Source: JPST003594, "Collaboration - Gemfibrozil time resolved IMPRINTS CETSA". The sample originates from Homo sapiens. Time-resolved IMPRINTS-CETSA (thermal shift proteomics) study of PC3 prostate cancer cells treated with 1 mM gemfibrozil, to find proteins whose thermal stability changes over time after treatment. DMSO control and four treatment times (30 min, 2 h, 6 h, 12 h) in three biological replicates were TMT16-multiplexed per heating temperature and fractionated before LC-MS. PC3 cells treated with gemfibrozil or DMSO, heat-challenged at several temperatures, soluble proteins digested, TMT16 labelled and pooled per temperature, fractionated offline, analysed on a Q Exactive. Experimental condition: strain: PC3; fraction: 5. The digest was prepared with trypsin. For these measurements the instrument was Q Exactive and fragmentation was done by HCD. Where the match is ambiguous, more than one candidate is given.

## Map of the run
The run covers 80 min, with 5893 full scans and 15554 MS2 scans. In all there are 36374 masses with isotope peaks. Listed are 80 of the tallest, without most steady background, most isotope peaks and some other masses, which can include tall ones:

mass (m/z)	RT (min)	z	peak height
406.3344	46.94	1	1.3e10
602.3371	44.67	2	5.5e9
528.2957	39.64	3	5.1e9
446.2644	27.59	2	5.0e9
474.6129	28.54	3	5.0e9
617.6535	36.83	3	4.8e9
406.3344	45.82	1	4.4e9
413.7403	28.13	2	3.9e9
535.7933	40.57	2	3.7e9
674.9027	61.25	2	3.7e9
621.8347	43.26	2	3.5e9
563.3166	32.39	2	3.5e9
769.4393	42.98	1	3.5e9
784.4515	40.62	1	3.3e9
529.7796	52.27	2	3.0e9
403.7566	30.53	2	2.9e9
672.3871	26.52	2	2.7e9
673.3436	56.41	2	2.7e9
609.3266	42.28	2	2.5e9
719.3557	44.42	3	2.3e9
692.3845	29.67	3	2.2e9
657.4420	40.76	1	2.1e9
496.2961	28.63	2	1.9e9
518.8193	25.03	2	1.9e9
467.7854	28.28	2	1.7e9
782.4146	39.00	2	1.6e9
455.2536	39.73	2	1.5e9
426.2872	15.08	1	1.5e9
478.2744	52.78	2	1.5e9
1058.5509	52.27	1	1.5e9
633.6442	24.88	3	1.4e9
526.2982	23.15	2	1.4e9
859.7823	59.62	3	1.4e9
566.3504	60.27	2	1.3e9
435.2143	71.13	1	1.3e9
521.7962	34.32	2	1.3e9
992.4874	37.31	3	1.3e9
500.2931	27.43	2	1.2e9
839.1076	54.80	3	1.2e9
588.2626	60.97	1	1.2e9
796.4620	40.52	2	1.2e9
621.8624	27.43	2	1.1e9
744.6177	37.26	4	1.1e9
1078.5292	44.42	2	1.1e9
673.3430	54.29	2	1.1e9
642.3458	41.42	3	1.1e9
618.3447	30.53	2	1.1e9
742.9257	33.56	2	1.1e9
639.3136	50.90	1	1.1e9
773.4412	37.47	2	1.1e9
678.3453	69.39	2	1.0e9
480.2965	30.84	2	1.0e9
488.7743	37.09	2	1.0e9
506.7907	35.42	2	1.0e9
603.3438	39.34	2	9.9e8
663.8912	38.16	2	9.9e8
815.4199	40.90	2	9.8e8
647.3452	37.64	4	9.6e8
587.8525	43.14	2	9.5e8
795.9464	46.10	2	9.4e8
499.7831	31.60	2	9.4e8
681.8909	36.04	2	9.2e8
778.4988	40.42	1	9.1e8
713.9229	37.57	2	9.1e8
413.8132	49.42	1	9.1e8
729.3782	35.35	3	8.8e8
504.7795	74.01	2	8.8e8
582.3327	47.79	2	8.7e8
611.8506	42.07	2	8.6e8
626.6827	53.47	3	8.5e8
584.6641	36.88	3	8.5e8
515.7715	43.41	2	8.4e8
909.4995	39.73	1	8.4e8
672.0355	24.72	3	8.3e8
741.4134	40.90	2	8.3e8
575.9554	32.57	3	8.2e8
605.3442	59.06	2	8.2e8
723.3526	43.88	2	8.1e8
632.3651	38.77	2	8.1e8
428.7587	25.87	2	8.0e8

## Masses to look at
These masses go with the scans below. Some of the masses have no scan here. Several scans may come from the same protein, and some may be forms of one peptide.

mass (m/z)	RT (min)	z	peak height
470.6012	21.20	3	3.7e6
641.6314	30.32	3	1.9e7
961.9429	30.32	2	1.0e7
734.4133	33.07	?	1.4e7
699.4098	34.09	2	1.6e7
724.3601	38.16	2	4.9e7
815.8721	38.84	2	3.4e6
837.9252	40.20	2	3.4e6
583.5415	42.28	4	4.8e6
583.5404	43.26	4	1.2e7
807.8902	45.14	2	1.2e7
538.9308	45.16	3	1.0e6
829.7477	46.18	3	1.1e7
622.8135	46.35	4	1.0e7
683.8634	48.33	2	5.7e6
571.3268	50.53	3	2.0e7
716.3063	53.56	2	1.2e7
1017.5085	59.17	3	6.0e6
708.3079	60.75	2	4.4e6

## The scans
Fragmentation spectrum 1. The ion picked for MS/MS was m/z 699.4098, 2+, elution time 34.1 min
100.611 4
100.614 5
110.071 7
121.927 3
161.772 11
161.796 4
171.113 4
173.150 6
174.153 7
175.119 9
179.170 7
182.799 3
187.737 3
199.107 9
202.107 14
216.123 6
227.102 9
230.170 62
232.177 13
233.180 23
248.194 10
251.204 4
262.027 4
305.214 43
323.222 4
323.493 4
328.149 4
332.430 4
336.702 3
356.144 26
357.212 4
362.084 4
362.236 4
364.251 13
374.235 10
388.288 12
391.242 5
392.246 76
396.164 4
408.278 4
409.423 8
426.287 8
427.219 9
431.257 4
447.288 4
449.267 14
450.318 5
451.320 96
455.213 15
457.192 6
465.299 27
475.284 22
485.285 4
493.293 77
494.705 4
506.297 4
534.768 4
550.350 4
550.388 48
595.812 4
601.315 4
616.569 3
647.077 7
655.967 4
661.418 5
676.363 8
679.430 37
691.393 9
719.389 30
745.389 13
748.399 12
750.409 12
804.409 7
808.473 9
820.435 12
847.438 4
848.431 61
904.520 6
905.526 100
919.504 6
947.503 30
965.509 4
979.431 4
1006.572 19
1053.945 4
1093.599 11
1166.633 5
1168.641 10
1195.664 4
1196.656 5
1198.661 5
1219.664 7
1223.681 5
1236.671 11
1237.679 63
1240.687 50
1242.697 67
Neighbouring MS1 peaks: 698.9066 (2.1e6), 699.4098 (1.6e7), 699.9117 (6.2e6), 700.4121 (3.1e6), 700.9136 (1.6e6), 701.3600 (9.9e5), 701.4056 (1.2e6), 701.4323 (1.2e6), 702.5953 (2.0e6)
Fragment ions: -
Candidates: no reliable match

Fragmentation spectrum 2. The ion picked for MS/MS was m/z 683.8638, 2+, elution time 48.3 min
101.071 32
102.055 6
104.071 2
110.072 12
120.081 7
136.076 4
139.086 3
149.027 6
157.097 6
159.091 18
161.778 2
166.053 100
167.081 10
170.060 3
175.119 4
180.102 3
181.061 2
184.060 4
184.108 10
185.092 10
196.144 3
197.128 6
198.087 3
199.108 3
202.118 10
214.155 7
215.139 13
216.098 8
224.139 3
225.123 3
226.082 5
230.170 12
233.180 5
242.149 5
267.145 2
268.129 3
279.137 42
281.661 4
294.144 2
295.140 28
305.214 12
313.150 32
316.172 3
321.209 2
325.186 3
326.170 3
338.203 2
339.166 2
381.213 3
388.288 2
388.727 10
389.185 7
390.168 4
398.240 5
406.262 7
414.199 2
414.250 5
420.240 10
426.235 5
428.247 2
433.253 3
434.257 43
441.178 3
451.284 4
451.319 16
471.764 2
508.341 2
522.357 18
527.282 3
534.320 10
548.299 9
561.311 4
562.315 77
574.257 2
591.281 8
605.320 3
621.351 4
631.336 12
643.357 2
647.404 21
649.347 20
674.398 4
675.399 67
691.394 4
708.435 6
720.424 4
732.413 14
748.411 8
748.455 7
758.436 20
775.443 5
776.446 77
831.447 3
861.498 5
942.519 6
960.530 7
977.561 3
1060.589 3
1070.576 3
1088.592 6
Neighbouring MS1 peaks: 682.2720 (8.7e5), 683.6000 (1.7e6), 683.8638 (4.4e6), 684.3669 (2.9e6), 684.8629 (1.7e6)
Fragment ions: y1 +M(ox) at 166.053; y2 +I at 279.137; y5 +PSQ at 591.281; b1 +(tmtpro)-E at 434.257; b2 +Q at 562.315; b3 +L at 675.399; b4 +T at 776.446; b6 +PS at 960.530; b7 +Q at 1088.592; y2-CH4SO at 215.139; y3-H2O at 389.185; y3-NH3 at 390.168; y5-CH4SO at 527.282; y5-NH3 at 574.257; b4-H2O at 758.436; b6-H2O at 942.519; b7-H2O at 1070.576; a1 at 406.262; a2 at 534.320; a3 at 647.404; a4 at 748.455; a7 at 1060.589; internal-PS-CO at 157.097; internal-PS-H2O at 167.081; internal-PS at 185.092; internal-SQ-H2O at 198.087; internal-TP at 199.108; internal-QL-CO at 214.155; internal-SQ at 216.098; internal-QL at 242.149; internal-PSQ-H2O at 295.140; internal-PSQ at 313.150; internal-TPSQ at 414.199; internal-PSQI at 426.235; immonium Q at 101.071; immonium E at 102.055; tag ion at 305.214
Candidates:
1) (tmtpro)-EQLTPSQIM(ox) | almost certain

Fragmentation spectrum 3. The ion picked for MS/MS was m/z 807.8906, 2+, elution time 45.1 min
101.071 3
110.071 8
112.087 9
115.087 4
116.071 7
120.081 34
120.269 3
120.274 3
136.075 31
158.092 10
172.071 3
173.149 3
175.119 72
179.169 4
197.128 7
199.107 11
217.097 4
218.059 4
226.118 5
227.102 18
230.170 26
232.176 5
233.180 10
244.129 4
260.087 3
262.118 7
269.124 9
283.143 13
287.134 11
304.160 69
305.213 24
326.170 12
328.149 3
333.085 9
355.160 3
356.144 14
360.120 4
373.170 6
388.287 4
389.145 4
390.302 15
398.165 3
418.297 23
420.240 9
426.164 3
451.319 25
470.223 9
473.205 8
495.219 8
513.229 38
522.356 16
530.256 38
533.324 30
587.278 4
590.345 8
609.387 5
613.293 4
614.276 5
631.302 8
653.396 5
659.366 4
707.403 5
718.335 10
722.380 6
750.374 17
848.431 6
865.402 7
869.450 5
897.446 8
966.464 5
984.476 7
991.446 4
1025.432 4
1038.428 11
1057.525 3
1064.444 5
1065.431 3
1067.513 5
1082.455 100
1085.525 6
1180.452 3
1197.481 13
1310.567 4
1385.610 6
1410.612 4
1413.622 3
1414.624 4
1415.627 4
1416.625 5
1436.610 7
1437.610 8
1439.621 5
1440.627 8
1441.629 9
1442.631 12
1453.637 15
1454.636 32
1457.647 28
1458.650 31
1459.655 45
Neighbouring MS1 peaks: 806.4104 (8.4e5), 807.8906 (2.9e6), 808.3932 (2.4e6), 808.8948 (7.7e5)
Fragment ions: y1 +R at 175.119; y2 +E at 304.160; y4 +PE at 530.256; y5 +T at 631.302; y6 +S at 718.335; y7 +F at 865.402; y8 +C(cam) at 1025.432; y9 +G at 1082.455; y10 +D at 1197.481; b1 +(tmtpro)-L at 418.297; b2 +D at 533.324; b3 +G at 590.345; b4 +C(cam) at 750.374; b5 +F at 897.446; b6 +S at 984.476; b7 +T at 1085.525; y1-NH3 at 158.092; y2-NH3 at 287.134; y5-H2O at 613.293; y5-NH3 at 614.276; y9-H2O at 1064.444; y9-NH3 at 1065.431; y10-NH3 at 1180.452; b6-H2O at 966.464; b7-H2O at 1067.513; a1 at 390.302; a4 at 722.380; a5 at 869.450; a7 at 1057.525; internal-TP at 199.107; internal-GC(cam) at 218.059; internal-PE at 227.102; internal-TPE at 328.149; internal-DGC(cam) at 333.085; internal-PEE at 356.144; immonium R-NH3 at 112.087; immonium F at 120.081; tag ion at 305.213
Candidates:
1) (tmtpro)-LDGC(cam)FSTPEER | almost certain

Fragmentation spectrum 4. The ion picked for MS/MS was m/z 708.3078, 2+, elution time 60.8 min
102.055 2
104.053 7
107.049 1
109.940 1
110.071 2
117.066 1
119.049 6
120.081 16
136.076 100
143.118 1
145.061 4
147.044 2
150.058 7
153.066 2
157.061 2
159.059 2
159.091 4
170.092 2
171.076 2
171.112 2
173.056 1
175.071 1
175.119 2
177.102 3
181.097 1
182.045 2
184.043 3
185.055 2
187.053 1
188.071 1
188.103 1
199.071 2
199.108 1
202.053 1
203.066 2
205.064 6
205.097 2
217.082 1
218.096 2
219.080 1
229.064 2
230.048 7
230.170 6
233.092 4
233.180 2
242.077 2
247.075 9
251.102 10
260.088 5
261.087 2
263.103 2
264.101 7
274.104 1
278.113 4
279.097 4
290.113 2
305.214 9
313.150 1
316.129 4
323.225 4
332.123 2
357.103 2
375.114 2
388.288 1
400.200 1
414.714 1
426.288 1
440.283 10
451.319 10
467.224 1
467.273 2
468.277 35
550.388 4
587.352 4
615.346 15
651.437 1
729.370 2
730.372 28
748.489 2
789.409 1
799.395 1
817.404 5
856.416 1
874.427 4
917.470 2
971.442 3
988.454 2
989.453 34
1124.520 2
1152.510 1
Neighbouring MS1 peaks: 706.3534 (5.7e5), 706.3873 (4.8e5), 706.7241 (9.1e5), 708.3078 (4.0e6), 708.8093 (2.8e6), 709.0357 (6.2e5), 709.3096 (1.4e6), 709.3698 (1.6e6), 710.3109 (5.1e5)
Fragment ions: y1 +M at 150.058; y2 +N at 264.101; b1 +(tmtpro)-Y at 468.277; b2 +F at 615.346; b3 +D at 730.372; b4 +S at 817.404; b5 +G at 874.427; b6 +D at 989.453; b7 +Y at 1152.510; y2-NH3 at 247.075; b4-H2O at 799.395; b5-H2O at 856.416; b6-H2O at 971.442; a1 at 440.283; a2 at 587.352; a4 at 789.409; a7 at 1124.520; internal-SG-CO at 117.066; internal-SG at 145.061; internal-GD at 173.056; internal-DS-CO at 175.071; internal-DS-H2O at 185.055; internal-DS at 203.066; internal-DSG-H2O at 242.077; internal-DY-CO at 251.102; internal-DSG at 260.088; internal-FD at 263.103; internal-YN at 278.113; internal-DY at 279.097; internal-DSGD at 375.114; immonium M at 104.053; immonium F at 120.081; immonium Y at 136.076; tag ion at 305.214
Candidates:
1) (tmtpro)-YFDSGDYNM | almost certain

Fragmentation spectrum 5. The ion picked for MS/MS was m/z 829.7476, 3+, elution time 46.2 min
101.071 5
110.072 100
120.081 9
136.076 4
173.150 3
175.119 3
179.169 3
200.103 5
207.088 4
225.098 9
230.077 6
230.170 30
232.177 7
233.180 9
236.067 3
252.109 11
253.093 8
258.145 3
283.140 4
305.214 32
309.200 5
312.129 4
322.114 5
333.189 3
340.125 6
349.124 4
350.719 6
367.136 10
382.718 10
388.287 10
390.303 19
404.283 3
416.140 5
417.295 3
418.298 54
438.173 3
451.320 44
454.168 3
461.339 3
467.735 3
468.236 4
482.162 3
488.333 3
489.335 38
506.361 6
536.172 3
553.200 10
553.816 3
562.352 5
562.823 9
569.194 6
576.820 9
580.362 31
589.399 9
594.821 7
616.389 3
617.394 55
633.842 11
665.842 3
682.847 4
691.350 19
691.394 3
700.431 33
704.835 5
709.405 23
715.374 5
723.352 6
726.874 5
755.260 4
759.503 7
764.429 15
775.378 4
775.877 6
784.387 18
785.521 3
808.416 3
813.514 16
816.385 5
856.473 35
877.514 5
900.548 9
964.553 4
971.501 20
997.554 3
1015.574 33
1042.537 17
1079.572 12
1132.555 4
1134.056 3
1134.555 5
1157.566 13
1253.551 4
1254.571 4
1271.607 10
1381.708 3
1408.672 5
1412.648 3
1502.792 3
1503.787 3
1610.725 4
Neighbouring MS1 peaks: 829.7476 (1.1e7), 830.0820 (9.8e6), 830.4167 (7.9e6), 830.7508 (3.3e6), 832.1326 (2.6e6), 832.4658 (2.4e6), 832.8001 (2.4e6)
Fragment ions: y1 +K(tmtpro) at 451.320; y2 +E at 580.362; y3 +E at 709.405; y4 +F at 856.473; y5 +D at 971.501; y6 +A at 1042.537; y7 +D at 1157.566; y8 +N at 1271.607; y9 +H at 1408.672; y9++ at 704.835; y11 +SD at 1610.725; b1 +(tmtpro)-L at 418.298; b2 +A at 489.335; b3 +Q at 617.394; b4 +M(ox) at 764.429; b5 +I at 877.514; b6 +S at 964.553; b7 +D at 1079.572; b9++ +HN at 665.842; b10++ +D at 723.352; b12++ +AD at 816.385; y2-H2O at 562.352; y3-H2O at 691.394; y8-NH3 at 1254.571; b4-CH4SO at 700.431; b5-CH4SO at 813.514; b6-CH4SO at 900.548; b7-CH4SO at 1015.574; b10-CH4SO at 1381.708; a1 at 390.303; a2 at 461.339; a3 at 589.399; p-CH4SO+++ at 808.416; internal-AQ at 200.103; internal-DH-CO at 225.098; internal-ND at 230.077; internal-HN at 252.109; internal-DH at 253.093; internal-SDH-H2O at 322.114; internal-SDH at 340.125; internal-DHN at 367.136; internal-NDAD at 416.140; internal-HNDA at 438.173; internal-SDHN at 454.168; internal-DHND at 482.162; immonium Q at 101.071; immonium H at 110.072; immonium F at 120.081; tag ion at 305.214
Candidates:
1) (tmtpro)-LAQM(ox)ISDHNDADFEEK(tmtpro) | almost certain

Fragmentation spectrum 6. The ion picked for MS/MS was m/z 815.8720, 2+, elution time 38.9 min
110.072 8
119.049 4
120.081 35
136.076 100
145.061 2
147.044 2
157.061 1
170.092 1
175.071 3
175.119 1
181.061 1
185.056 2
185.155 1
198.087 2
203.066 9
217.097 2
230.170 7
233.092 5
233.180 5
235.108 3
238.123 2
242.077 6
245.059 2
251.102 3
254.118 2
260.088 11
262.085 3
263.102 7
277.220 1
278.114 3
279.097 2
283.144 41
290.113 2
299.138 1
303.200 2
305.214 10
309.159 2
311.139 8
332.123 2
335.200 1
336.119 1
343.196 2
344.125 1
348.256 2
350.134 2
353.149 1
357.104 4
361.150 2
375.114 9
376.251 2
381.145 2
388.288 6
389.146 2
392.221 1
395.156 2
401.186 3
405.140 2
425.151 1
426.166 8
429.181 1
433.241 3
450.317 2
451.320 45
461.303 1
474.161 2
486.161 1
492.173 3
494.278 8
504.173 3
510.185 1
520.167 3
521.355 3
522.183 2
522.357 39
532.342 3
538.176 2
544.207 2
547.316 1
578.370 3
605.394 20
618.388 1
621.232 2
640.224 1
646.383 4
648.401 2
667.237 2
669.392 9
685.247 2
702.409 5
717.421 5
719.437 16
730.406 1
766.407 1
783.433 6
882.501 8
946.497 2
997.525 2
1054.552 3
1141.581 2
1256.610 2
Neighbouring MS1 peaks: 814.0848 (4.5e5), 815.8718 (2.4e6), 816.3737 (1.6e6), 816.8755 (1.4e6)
Fragment ions: y1 +K(tmtpro) at 451.320; y2 +A at 522.357; y3 +M(ox) at 669.392; y4 +N at 783.433; y5 +Y at 946.497; b2 +YF at 311.139; b3 +D at 426.166; b6 +SGD at 685.247; y3-CH4SO at 605.394; y4-CH4SO at 719.437; y4-NH3 at 766.407; y5-CH4SO at 882.501; y6-CH4SO at 997.525; y7-CH4SO at 1054.552; y8-CH4SO at 1141.581; y9-CH4SO at 1256.610; b6-H2O at 667.237; a2 at 283.144; internal-SG at 145.061; internal-DS-CO at 175.071; internal-DS-H2O at 185.056; internal-DS at 203.066; internal-FD-CO at 235.108; internal-DSG-H2O at 242.077; internal-DY-CO at 251.102; internal-DSG at 260.088; internal-NM(ox) at 262.085; internal-FD at 263.102; internal-YN at 278.114; internal-DY at 279.097; internal-FDS-H2O at 332.123; internal-GDY at 336.119; internal-FDS at 350.134; internal-DSGD at 375.114; internal-YNM(ox) at 425.151; immonium F at 120.081; immonium Y at 136.076; tag ion at 305.214
Candidates:
1) YFDSGDYNM(ox)AK(tmtpro) | almost certain

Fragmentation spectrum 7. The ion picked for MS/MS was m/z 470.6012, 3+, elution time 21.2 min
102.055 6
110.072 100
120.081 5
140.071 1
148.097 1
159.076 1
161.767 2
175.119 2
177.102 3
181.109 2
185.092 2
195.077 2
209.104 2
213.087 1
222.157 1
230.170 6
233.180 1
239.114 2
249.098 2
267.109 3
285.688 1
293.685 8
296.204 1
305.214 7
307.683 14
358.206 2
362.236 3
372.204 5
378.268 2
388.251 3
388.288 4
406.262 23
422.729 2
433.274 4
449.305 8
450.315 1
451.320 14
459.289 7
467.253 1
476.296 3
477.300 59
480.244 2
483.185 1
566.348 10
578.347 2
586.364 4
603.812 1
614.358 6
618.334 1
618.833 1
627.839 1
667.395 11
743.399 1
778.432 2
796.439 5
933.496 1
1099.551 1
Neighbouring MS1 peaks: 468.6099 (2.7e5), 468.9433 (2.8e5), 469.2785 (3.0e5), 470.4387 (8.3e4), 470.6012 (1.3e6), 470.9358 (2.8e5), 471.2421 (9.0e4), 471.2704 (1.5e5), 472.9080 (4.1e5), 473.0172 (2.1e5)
Fragment ions: y1 +K(tmtpro) at 451.320; y2 +D at 566.348; y3 +T at 667.395; y4 +E at 796.439; y5 +H at 933.496; y5++ at 467.253; b1 +(tmtpro)-T at 406.262; b2 +A at 477.300; b3 +H at 614.358; b3++ at 307.683; b4 +E at 743.399; b4++ at 372.204; b5++ +T at 422.729; b6++ +D at 480.244; y4-H2O at 778.432; b2-H2O at 459.289; a1 at 378.268; a2 at 449.305; a3 at 586.364; internal-AH-CO at 181.109; internal-AH at 209.104; internal-HE-CO at 239.114; internal-HE-H2O at 249.098; internal-HE at 267.109; internal-HETD at 483.185; immonium E at 102.055; immonium H at 110.072; tag ion at 305.214
Candidates:
1) (tmtpro)-TAHETDK(tmtpro) | almost certain

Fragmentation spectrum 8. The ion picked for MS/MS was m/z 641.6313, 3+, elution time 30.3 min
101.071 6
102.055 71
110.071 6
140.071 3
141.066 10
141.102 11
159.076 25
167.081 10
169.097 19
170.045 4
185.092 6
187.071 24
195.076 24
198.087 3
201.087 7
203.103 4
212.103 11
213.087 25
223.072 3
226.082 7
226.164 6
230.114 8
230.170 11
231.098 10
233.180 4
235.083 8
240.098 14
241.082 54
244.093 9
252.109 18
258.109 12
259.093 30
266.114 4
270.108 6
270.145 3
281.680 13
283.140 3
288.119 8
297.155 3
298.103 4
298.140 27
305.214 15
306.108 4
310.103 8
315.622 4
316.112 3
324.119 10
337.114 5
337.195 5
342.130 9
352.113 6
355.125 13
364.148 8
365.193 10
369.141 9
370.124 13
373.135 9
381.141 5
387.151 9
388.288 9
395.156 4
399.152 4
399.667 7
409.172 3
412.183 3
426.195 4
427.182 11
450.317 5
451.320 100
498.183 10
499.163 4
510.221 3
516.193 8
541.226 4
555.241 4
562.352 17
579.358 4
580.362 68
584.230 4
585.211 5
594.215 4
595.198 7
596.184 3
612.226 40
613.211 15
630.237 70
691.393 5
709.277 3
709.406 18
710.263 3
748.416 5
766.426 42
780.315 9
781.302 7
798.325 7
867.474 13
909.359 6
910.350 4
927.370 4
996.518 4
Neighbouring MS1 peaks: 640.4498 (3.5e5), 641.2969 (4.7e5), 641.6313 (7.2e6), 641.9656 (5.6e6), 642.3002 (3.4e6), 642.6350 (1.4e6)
Fragment ions: y1 +K(tmtpro) at 451.320; y1++ at 226.164; y2 +E at 580.362; y3 +E at 709.406; y4 +G at 766.426; y5 +T at 867.474; y6 +E at 996.518; b2 +QE at 258.109; b3 +E at 387.151; b4 +E at 516.193; b5 +N at 630.237; b7 +PA at 798.325; b8 +E at 927.370; y2-H2O at 562.352; y2-H2O++ at 281.680; y3-H2O at 691.393; y4-H2O at 748.416; b2-H2O at 240.098; b2-NH3 at 241.082; b3-H2O at 369.141; b3-NH3 at 370.124; b4-H2O at 498.183; b4-NH3 at 499.163; b5-H2O at 612.226; b5-NH3 at 613.211; b6-H2O at 709.277; b6-NH3 at 710.263; b7-H2O at 780.315; b7-NH3 at 781.302; b8-H2O at 909.359; b8-NH3 at 910.350; a1 at 101.071; a2 at 230.114; internal-TG-H2O at 141.066; internal-PA-CO at 141.102; internal-TG at 159.076; internal-PA at 169.097; internal-GE at 187.071; internal-AE at 201.087; internal-ET-CO at 203.103; internal-NP at 212.103; internal-ET-H2O at 213.087; internal-EN-H2O at 226.082; internal-ET at 231.098; internal-EN at 244.093; internal-EE at 259.093; internal-ETG-H2O at 270.108; internal-NPA at 283.140; internal-ETG at 288.119; internal-GEE-H2O at 298.103; internal-PAE at 298.140; internal-GEE at 316.112; internal-EEN-H2O at 355.125; internal-EEN at 373.135; internal-ENPA at 412.183; internal-PAEE at 427.182; immonium E at 102.055; tag ion at 305.214
Candidates:
1) QEEENPAEETGEEK(tmtpro) | almost certain

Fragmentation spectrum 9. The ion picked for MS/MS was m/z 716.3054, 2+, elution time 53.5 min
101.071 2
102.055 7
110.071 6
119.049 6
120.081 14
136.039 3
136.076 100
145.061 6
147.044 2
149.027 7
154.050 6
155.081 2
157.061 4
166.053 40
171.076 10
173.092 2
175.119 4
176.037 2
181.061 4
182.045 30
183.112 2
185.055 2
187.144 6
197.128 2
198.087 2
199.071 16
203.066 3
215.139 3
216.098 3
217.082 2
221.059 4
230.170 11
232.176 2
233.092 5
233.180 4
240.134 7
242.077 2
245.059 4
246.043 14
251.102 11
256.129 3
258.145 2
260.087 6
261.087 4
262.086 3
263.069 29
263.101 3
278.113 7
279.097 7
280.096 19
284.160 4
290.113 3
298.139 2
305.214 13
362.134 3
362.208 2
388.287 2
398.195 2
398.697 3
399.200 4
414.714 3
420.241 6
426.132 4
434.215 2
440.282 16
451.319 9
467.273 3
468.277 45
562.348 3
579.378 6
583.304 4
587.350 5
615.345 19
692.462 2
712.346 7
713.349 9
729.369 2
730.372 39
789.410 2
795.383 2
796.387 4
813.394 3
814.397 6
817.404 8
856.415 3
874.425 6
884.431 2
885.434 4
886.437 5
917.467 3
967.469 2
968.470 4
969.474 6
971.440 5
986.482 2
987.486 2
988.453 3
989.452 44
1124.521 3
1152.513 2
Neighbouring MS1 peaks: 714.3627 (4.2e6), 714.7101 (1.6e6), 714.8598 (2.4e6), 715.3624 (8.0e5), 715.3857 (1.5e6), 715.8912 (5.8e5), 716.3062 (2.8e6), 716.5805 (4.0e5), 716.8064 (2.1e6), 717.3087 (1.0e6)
Against scan 4, the neutral mass is about 16.00 Da heavier. The peaks in common include that scan's b1, b2, b3, b4, b5, b6 and b7. Moved by the same mass: scan 4's y1 to 166.053, y2 to 280.096.
Fragment ions: y1 +M(ox) at 166.053; y2 +N at 280.096; b1 +(tmtpro)-Y at 468.277; b2 +F at 615.345; b3 +D at 730.372; b4 +S at 817.404; b5 +G at 874.425; b6 +D at 989.452; b7 +Y at 1152.513; y1-CH4SO at 102.055; y2-CH4SO at 216.098; y2-H2O at 262.086; y2-NH3 at 263.069; y3-NH3 at 426.132; b5-H2O at 856.415; b6-H2O at 971.440; a1 at 440.282; a2 at 587.350; a4 at 789.410; a7 at 1124.521; internal-SG at 145.061; internal-DS-H2O at 185.055; internal-DS at 203.066; internal-DSG-H2O at 242.077; internal-DY-CO at 251.102; internal-DSG at 260.087; internal-FD at 263.101; internal-YN at 278.113; internal-DY at 279.097; immonium F at 120.081; immonium Y at 136.076; tag ion at 305.214
Candidates:
1) (tmtpro)-YFDSGDYNM(ox) | almost certain

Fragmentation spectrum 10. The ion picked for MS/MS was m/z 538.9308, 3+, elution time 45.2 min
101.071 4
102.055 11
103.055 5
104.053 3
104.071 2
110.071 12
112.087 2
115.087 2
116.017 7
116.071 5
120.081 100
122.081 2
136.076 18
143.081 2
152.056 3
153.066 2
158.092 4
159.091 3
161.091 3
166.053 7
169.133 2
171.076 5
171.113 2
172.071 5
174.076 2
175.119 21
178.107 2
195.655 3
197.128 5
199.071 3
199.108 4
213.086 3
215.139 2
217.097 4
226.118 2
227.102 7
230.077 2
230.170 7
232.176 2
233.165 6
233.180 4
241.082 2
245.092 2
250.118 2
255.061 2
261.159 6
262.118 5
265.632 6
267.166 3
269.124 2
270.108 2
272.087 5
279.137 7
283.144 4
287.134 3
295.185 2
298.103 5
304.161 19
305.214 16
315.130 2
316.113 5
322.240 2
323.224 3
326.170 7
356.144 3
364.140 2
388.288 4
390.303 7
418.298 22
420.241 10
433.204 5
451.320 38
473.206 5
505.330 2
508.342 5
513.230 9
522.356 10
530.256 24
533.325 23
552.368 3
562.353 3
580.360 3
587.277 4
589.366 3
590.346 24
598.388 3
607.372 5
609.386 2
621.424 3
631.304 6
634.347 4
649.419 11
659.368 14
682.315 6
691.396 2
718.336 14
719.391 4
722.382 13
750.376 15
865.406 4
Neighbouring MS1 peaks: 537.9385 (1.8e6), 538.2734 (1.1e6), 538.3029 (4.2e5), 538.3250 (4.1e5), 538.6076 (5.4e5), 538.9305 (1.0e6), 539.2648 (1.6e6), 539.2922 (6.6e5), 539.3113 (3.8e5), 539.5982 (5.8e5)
The same neutral mass as scan 3, at another charge and at about the same time. The peaks in common include scan 3's b3, b4, y1, y2, y4, y5, y6 and y7.
Fragment ions: y1 +R at 175.119; y2 +E at 304.161; y3 +E at 433.204; y4 +P at 530.256; y4++ at 265.632; y5 +T at 631.304; y6 +S at 718.336; y7 +F at 865.406; b1 +(tmtpro)-L at 418.298; b2 +D at 533.325; b3 +G at 590.346; b4 +C(cam) at 750.376; y1-NH3 at 158.092; y2-NH3 at 287.134; a1 at 390.303; a2 at 505.330; a3 at 562.353; a4 at 722.382; internal-TP-CO at 171.113; internal-TP at 199.108; internal-PE at 227.102; internal-PEE at 356.144; immonium E at 102.055; immonium R-NH3 at 112.087; immonium F at 120.081; tag ion at 305.214
Candidates:
1) (tmtpro)-LDGC(cam)FSTPEER | almost certain

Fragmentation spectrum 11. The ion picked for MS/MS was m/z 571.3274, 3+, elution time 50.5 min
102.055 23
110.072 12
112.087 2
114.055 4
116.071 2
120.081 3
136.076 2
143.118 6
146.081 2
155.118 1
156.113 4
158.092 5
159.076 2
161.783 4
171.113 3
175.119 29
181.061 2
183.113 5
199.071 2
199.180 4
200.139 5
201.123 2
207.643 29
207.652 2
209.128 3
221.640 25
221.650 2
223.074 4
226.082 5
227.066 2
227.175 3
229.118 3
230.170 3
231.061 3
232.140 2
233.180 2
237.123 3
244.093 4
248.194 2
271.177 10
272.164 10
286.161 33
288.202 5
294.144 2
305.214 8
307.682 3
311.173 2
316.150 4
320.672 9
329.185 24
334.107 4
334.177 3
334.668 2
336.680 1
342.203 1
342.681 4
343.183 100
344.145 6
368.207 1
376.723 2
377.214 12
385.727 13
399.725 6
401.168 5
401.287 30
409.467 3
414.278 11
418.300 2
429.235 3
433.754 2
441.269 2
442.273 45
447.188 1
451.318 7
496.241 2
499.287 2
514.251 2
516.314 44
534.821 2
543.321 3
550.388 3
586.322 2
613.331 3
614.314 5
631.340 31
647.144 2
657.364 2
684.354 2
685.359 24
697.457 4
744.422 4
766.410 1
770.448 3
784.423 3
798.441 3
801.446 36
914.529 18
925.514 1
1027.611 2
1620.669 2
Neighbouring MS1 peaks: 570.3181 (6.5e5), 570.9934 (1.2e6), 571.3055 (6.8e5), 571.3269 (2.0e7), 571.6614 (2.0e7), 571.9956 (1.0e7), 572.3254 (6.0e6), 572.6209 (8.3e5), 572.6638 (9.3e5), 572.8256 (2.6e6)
Fragment ions: y1 +R at 175.119; y2 +I at 288.202; y3 +I at 401.287; y4 +D at 516.314; y5 +N(deam) at 631.340; y6 +I at 744.422; y7 +G at 801.446; y8 +I at 914.529; y9 +I at 1027.611; b1 +(tmtpro)-H at 442.273; b1++ at 221.640; b2++ +E at 286.161; b3 +N at 685.359; b3++ at 343.183; b4 +I at 798.441; b4++ at 399.725; y1-NH3 at 158.092; y2-NH3 at 271.177; y4-NH3 at 499.287; y5-H2O at 613.331; y5-NH3 at 614.314; y7-NH3 at 784.423; b3-H2O++ at 334.177; b3-NH3++ at 334.668; a1 at 414.278; a2 at 543.321; a3 at 657.364; a4 at 770.448; internal-IG-CO at 143.118; internal-IG at 171.113; internal-II-CO at 199.180; internal-IN(deam)-CO at 201.123; internal-EN-H2O at 226.082; internal-II at 227.175; internal-IN(deam) at 229.118; internal-N(deam)D at 231.061; internal-EN at 244.093; internal-DII at 342.203; internal-IN(deam)D at 344.145; internal-GIN(deam)D at 401.168; immonium E at 102.055; immonium H at 110.072; immonium R-NH3 at 112.087; tag ion at 305.214
Candidates:
1) (tmtpro)-HENIIGIN(deam)DIIR | almost certain

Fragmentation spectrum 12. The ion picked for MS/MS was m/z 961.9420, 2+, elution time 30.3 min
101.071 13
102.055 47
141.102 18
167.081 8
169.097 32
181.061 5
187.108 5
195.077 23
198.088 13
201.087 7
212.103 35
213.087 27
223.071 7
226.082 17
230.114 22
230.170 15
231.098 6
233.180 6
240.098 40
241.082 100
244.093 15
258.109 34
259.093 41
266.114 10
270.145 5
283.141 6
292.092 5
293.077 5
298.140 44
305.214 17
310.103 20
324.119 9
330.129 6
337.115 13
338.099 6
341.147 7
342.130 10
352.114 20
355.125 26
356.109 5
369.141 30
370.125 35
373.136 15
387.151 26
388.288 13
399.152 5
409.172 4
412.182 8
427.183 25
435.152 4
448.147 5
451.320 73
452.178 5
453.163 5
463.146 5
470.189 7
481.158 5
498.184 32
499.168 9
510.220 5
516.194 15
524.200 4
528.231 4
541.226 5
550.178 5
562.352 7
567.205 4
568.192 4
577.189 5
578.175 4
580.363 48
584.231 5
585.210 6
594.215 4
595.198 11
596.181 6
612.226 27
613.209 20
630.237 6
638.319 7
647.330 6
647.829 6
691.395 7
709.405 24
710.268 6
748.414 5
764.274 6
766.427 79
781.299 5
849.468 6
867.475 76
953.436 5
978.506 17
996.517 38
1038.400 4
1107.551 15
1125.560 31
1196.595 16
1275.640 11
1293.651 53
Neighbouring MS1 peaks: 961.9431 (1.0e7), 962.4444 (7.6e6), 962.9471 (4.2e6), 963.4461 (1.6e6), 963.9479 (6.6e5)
The same neutral mass as scan 8, at another charge and at about the same time. The peaks in common include that scan's b4, b5, y1, y2, y3, y4, y5 and y6.
Fragment ions: y1 +K(tmtpro) at 451.320; y2 +E at 580.363; y3 +E at 709.405; y4 +G at 766.427; y5 +T at 867.475; y6 +E at 996.517; y7 +E at 1125.560; y8 +A at 1196.595; y9 +P at 1293.651; y9++ at 647.330; b2 +QE at 258.109; b3 +E at 387.151; b4 +E at 516.194; b5 +N at 630.237; y2-H2O at 562.352; y3-H2O at 691.395; y4-H2O at 748.414; y5-H2O at 849.468; y6-H2O at 978.506; y7-H2O at 1107.551; y9-H2O at 1275.640; y9-H2O++ at 638.319; b2-H2O at 240.098; b2-NH3 at 241.082; b3-H2O at 369.141; b3-NH3 at 370.125; b4-H2O at 498.184; b4-NH3 at 499.168; b5-H2O at 612.226; b5-NH3 at 613.209; b6-NH3 at 710.268; b7-NH3 at 781.299; b9-H2O at 1038.400; a1 at 101.071; a2 at 230.114; p-NH3++ at 953.436; internal-PA-CO at 141.102; internal-PA at 169.097; internal-AE at 201.087; internal-NP at 212.103; internal-ET-H2O at 213.087; internal-EN-H2O at 226.082; internal-ET at 231.098; internal-EN at 244.093; internal-EE at 259.093; internal-NPA at 283.141; internal-PAE at 298.140; internal-AEE at 330.129; internal-ENP at 341.147; internal-EEN-H2O at 355.125; internal-EEN at 373.136; internal-ENPA at 412.182; internal-PAEE at 427.183; internal-EENP at 470.189; internal-PAEET at 528.231; immonium E at 102.055; tag ion at 305.214; y9++ iso1 at 647.829
Candidates:
1) QEEENPAEETGEEK(tmtpro) | almost certain

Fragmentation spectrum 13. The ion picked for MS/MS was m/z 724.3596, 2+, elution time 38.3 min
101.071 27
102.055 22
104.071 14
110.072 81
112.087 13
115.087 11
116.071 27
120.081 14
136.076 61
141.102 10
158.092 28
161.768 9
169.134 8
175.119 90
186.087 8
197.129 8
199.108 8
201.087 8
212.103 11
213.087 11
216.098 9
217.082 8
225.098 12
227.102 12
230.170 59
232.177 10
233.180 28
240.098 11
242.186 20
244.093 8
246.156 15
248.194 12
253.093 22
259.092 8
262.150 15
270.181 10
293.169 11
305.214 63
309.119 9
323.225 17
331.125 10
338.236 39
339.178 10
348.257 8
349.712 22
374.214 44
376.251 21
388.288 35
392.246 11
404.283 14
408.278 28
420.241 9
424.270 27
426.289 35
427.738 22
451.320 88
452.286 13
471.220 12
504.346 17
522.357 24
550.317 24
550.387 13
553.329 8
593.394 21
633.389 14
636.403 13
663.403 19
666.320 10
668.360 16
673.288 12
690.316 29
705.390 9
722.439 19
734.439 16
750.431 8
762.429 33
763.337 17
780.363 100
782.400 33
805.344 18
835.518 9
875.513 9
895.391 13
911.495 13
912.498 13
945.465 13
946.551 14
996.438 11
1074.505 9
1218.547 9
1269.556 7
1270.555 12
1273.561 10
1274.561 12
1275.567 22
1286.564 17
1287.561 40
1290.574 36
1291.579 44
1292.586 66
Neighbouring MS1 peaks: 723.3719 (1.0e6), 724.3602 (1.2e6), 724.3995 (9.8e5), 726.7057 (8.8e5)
Fragment ions: y1 +R at 175.119; y2 +A at 246.156; y3 +Q at 374.214; y5 +YE at 666.320; y6 +N at 780.363; y7 +D at 895.391; y8 +T at 996.438; b1 +(tmtpro)-F at 452.286; b2 +T at 553.329; b3 +D at 668.360; b4 +N at 782.400; b5 +Y at 945.465; b6 +E at 1074.505; y1-NH3 at 158.092; y6-NH3 at 763.337; internal-TDN at 331.125; immonium Q at 101.071; immonium E at 102.055; immonium R-NH3 at 112.087; immonium F at 120.081; immonium Y at 136.076; tag ion at 305.214
Candidates:
1) (tmtpro)-FTDNYEQAR | almost certain

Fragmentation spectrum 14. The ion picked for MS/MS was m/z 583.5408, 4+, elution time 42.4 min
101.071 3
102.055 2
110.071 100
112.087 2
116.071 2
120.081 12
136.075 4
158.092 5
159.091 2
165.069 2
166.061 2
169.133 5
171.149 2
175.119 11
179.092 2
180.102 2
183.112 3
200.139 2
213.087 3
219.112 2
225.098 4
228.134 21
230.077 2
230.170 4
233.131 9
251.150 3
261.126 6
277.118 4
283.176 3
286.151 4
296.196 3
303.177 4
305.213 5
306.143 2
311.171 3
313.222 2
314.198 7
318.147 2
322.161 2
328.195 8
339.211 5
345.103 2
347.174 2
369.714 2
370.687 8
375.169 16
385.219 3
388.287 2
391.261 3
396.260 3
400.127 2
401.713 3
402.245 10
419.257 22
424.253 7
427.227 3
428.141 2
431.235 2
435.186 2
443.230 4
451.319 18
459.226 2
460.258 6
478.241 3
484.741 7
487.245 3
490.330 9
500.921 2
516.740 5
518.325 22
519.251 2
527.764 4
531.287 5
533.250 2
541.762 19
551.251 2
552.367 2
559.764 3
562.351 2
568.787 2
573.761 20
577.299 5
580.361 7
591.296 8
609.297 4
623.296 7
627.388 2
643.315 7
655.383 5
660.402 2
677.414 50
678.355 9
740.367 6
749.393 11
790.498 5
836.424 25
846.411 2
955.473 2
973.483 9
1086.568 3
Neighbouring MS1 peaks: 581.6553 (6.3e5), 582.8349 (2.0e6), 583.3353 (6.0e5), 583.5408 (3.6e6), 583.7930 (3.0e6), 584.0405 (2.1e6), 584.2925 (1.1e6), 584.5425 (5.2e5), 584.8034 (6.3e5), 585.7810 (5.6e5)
Fragment ions: y1 +R at 175.119; y3 +GA at 303.177; y4 +V at 402.245; y5 +E at 531.287; y6 +F at 678.355; y7 +A at 749.393; y8 +S at 836.424; y9 +H at 973.483; y9++ at 487.245; y10 +L at 1086.568; b1 +(tmtpro)-N at 419.257; b2 +V at 518.325; b3 +H at 655.383; b3++ at 328.195; b4++ +M(ox) at 401.713; b5++ +N(deam) at 459.226; b6++ +D at 516.740; b7++ +N at 573.761; b8++ +V at 623.296; y1-NH3 at 158.092; y3-NH3 at 286.151; y4-NH3 at 385.219; y9-H2O at 955.473; y9-H2O++ at 478.241; a1 at 391.261; a2 at 490.330; a3 at 627.388; internal-AF at 219.112; internal-HS at 225.098; internal-VGA at 228.134; internal-DN at 230.077; internal-LH at 251.150; internal-FE at 277.118; internal-SAF at 306.143; internal-N(deam)DN at 345.103; internal-HM(ox)N(deam) at 400.127; internal-SAFE at 435.186; immonium E at 102.055; immonium H at 110.071; immonium R-NH3 at 112.087; immonium F at 120.081; tag ion at 305.213
Candidates:
1) (tmtpro)-NVHM(ox)N(deam)DNVLHSAFEVGAR | almost certain

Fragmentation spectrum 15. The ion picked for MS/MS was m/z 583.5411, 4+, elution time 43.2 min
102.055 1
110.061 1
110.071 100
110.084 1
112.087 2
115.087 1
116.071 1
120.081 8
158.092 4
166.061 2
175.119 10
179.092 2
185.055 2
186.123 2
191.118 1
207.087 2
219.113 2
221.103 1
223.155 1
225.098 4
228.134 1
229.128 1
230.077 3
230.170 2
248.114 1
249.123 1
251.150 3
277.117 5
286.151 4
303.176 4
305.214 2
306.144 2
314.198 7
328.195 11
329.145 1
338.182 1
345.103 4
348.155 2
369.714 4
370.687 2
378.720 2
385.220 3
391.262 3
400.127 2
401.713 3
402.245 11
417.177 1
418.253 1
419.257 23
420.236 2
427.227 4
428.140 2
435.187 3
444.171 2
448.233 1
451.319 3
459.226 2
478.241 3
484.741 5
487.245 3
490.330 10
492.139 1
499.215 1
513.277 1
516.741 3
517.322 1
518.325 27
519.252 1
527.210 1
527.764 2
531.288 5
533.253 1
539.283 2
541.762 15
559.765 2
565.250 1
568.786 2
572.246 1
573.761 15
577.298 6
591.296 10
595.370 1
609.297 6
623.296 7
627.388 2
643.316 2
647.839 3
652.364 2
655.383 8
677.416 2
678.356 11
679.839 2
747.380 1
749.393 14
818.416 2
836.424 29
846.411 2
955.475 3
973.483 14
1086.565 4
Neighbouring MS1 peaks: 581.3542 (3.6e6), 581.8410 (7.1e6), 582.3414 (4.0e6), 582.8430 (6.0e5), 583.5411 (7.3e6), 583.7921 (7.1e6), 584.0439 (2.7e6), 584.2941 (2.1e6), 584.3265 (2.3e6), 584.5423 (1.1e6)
Same precursor as scan 14. Recurring here: scan 14's y4, y5, y6, y7, y8, y9, y9++ and y10.
Fragment ions: y1 +R at 175.119; y3 +GA at 303.176; y4 +V at 402.245; y5 +E at 531.288; y6 +F at 678.356; y7 +A at 749.393; y8 +S at 836.424; y9 +H at 973.483; y9++ at 487.245; y10 +L at 1086.565; b1 +(tmtpro)-N at 419.257; b2 +V at 518.325; b3 +H at 655.383; b3++ at 328.195; b4++ +M(ox) at 401.713; b5++ +N(deam) at 459.226; b6++ +D at 516.741; b7++ +N at 573.761; b8++ +V at 623.296; b9++ +L at 679.839; y1-NH3 at 158.092; y2-NH3 at 229.128; y3-NH3 at 286.151; y4-NH3 at 385.220; y5-H2O at 513.277; y8-H2O at 818.416; y9-H2O at 955.475; y9-H2O++ at 478.241; b7-NH3++ at 565.250; a1 at 391.262; a2 at 490.330; a3 at 627.388; internal-AF-CO at 191.118; internal-HS-H2O at 207.087; internal-AF at 219.113; internal-LH-CO at 223.155; internal-HS at 225.098; internal-VGA at 228.134; internal-DN at 230.077; internal-FE-CO at 249.123; internal-LH at 251.150; internal-FE at 277.117; internal-SAF at 306.144; internal-DNV at 329.145; internal-LHS at 338.182; internal-N(deam)DN at 345.103; internal-AFE at 348.155; internal-HM(ox)N(deam) at 400.127; internal-SAFE at 435.187; internal-N(deam)DNV at 444.171; internal-M(ox)N(deam)DN at 492.139; immonium E at 102.055; immonium H at 110.071; immonium R-NH3 at 112.087; immonium F at 120.081; tag ion at 305.214
Candidates:
1) (tmtpro)-NVHM(ox)N(deam)DNVLHSAFEVGAR | highly likely

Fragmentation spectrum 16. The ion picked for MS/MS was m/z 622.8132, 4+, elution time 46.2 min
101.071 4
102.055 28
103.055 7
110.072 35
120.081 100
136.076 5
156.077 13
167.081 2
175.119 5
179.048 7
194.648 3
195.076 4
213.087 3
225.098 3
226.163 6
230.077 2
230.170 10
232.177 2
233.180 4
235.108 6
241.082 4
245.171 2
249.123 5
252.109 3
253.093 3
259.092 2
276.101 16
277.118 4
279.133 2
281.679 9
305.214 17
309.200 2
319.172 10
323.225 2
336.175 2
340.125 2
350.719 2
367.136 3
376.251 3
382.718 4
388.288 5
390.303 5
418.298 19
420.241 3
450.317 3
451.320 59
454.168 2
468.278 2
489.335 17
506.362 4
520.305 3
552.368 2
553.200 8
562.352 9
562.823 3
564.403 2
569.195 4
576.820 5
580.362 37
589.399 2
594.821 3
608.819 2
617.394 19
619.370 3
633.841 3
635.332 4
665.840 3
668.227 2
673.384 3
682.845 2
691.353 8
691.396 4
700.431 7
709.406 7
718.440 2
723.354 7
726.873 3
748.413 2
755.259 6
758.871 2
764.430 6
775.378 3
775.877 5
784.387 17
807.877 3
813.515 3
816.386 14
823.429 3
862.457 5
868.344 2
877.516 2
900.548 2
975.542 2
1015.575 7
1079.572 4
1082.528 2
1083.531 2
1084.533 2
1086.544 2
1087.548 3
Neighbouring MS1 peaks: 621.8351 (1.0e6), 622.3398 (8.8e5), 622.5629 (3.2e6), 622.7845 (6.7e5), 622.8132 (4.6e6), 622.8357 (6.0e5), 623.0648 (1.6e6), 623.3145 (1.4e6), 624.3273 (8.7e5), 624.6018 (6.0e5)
Fragment ions: y1 +K(tmtpro) at 451.320; y1++ at 226.163; y2 +E at 580.362; y3 +E at 709.406; b1 +(tmtpro)-L at 418.298; b2 +A at 489.335; b3 +Q at 617.394; b4 +M(ox) at 764.430; b5 +I at 877.516; b7 +SD at 1079.572; b8++ +H at 608.819; b9++ +N at 665.840; b10++ +D at 723.354; b11++ +A at 758.871; b12++ +D at 816.386; y2-H2O at 562.352; y2-H2O++ at 281.679; y3-H2O at 691.396; b4-CH4SO at 700.431; b5-CH4SO at 813.515; b6-CH4SO at 900.548; b7-CH4SO at 1015.575; b12-NH3++ at 807.877; a1 at 390.303; a3 at 589.399; internal-DH-CO at 225.098; internal-ND at 230.077; internal-EE-H2O at 241.082; internal-FE-CO at 249.123; internal-HN at 252.109; internal-DH at 253.093; internal-EE at 259.092; internal-QM(ox) at 276.101; internal-FE at 277.118; internal-SDH at 340.125; internal-DHN at 367.136; internal-SDHN at 454.168; immonium Q at 101.071; immonium E at 102.055; immonium H at 110.072; immonium F at 120.081; tag ion at 305.214
Candidates:
1) (tmtpro)-LAQM(ox)ISDHNDADFEEK(tmtpro) with an M+1 precursor | almost certain

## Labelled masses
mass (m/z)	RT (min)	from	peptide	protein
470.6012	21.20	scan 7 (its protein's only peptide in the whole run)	(tmtpro)-TAHETDK(tmtpro)	CBX1 (rests on one peptide)
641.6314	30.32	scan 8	QEEENPAEETGEEK(tmtpro)	ENSA
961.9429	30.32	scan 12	QEEENPAEETGEEK(tmtpro)	ENSA
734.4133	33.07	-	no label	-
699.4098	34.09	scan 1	no label	-
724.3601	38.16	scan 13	(tmtpro)-FTDNYEQAR	GFUS
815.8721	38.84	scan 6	YFDSGDYNM(ox)AK(tmtpro)	ENSA (or a close relative)
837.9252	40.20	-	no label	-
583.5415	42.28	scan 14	(tmtpro)-NVHM(ox)N(deam)DNVLHSAFEVGAR	GFUS
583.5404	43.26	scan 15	(tmtpro)-NVHM(ox)N(deam)DNVLHSAFEVGAR	GFUS
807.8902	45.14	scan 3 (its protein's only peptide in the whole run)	(tmtpro)-LDGC(cam)FSTPEER	NAGA (rests on one peptide)
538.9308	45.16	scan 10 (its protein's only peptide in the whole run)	(tmtpro)-LDGC(cam)FSTPEER	NAGA (rests on one peptide)
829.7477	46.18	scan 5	(tmtpro)-LAQM(ox)ISDHNDADFEEK(tmtpro)	UBAP2L
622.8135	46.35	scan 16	(tmtpro)-LAQM(ox)ISDHNDADFEEK(tmtpro) with an M+1 precursor	UBAP2L
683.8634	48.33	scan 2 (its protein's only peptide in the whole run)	(tmtpro)-EQLTPSQIM(ox)	TFAM (rests on one peptide)
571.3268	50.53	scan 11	(tmtpro)-HENIIGIN(deam)DIIR	MAPK1
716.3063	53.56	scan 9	(tmtpro)-YFDSGDYNM(ox)	ENSA (or a close relative)
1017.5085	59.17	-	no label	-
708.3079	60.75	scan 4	(tmtpro)-YFDSGDYNM	ENSA (or a close relative)

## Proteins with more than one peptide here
- Scans 4, 6, 8, 9 and 12: 3 peptides of Alpha-endosulfine (ENSA, O43768). These scans cover residues 5-18 and 64-74 of its 121 residues. 2 of the peptides could also come from a close relative.
- Scans 13, 14 and 15: 2 peptides of GDP-L-fucose synthase (GFUS, Q13630). These scans cover residues 90-107 and 312-320 of its 321 residues.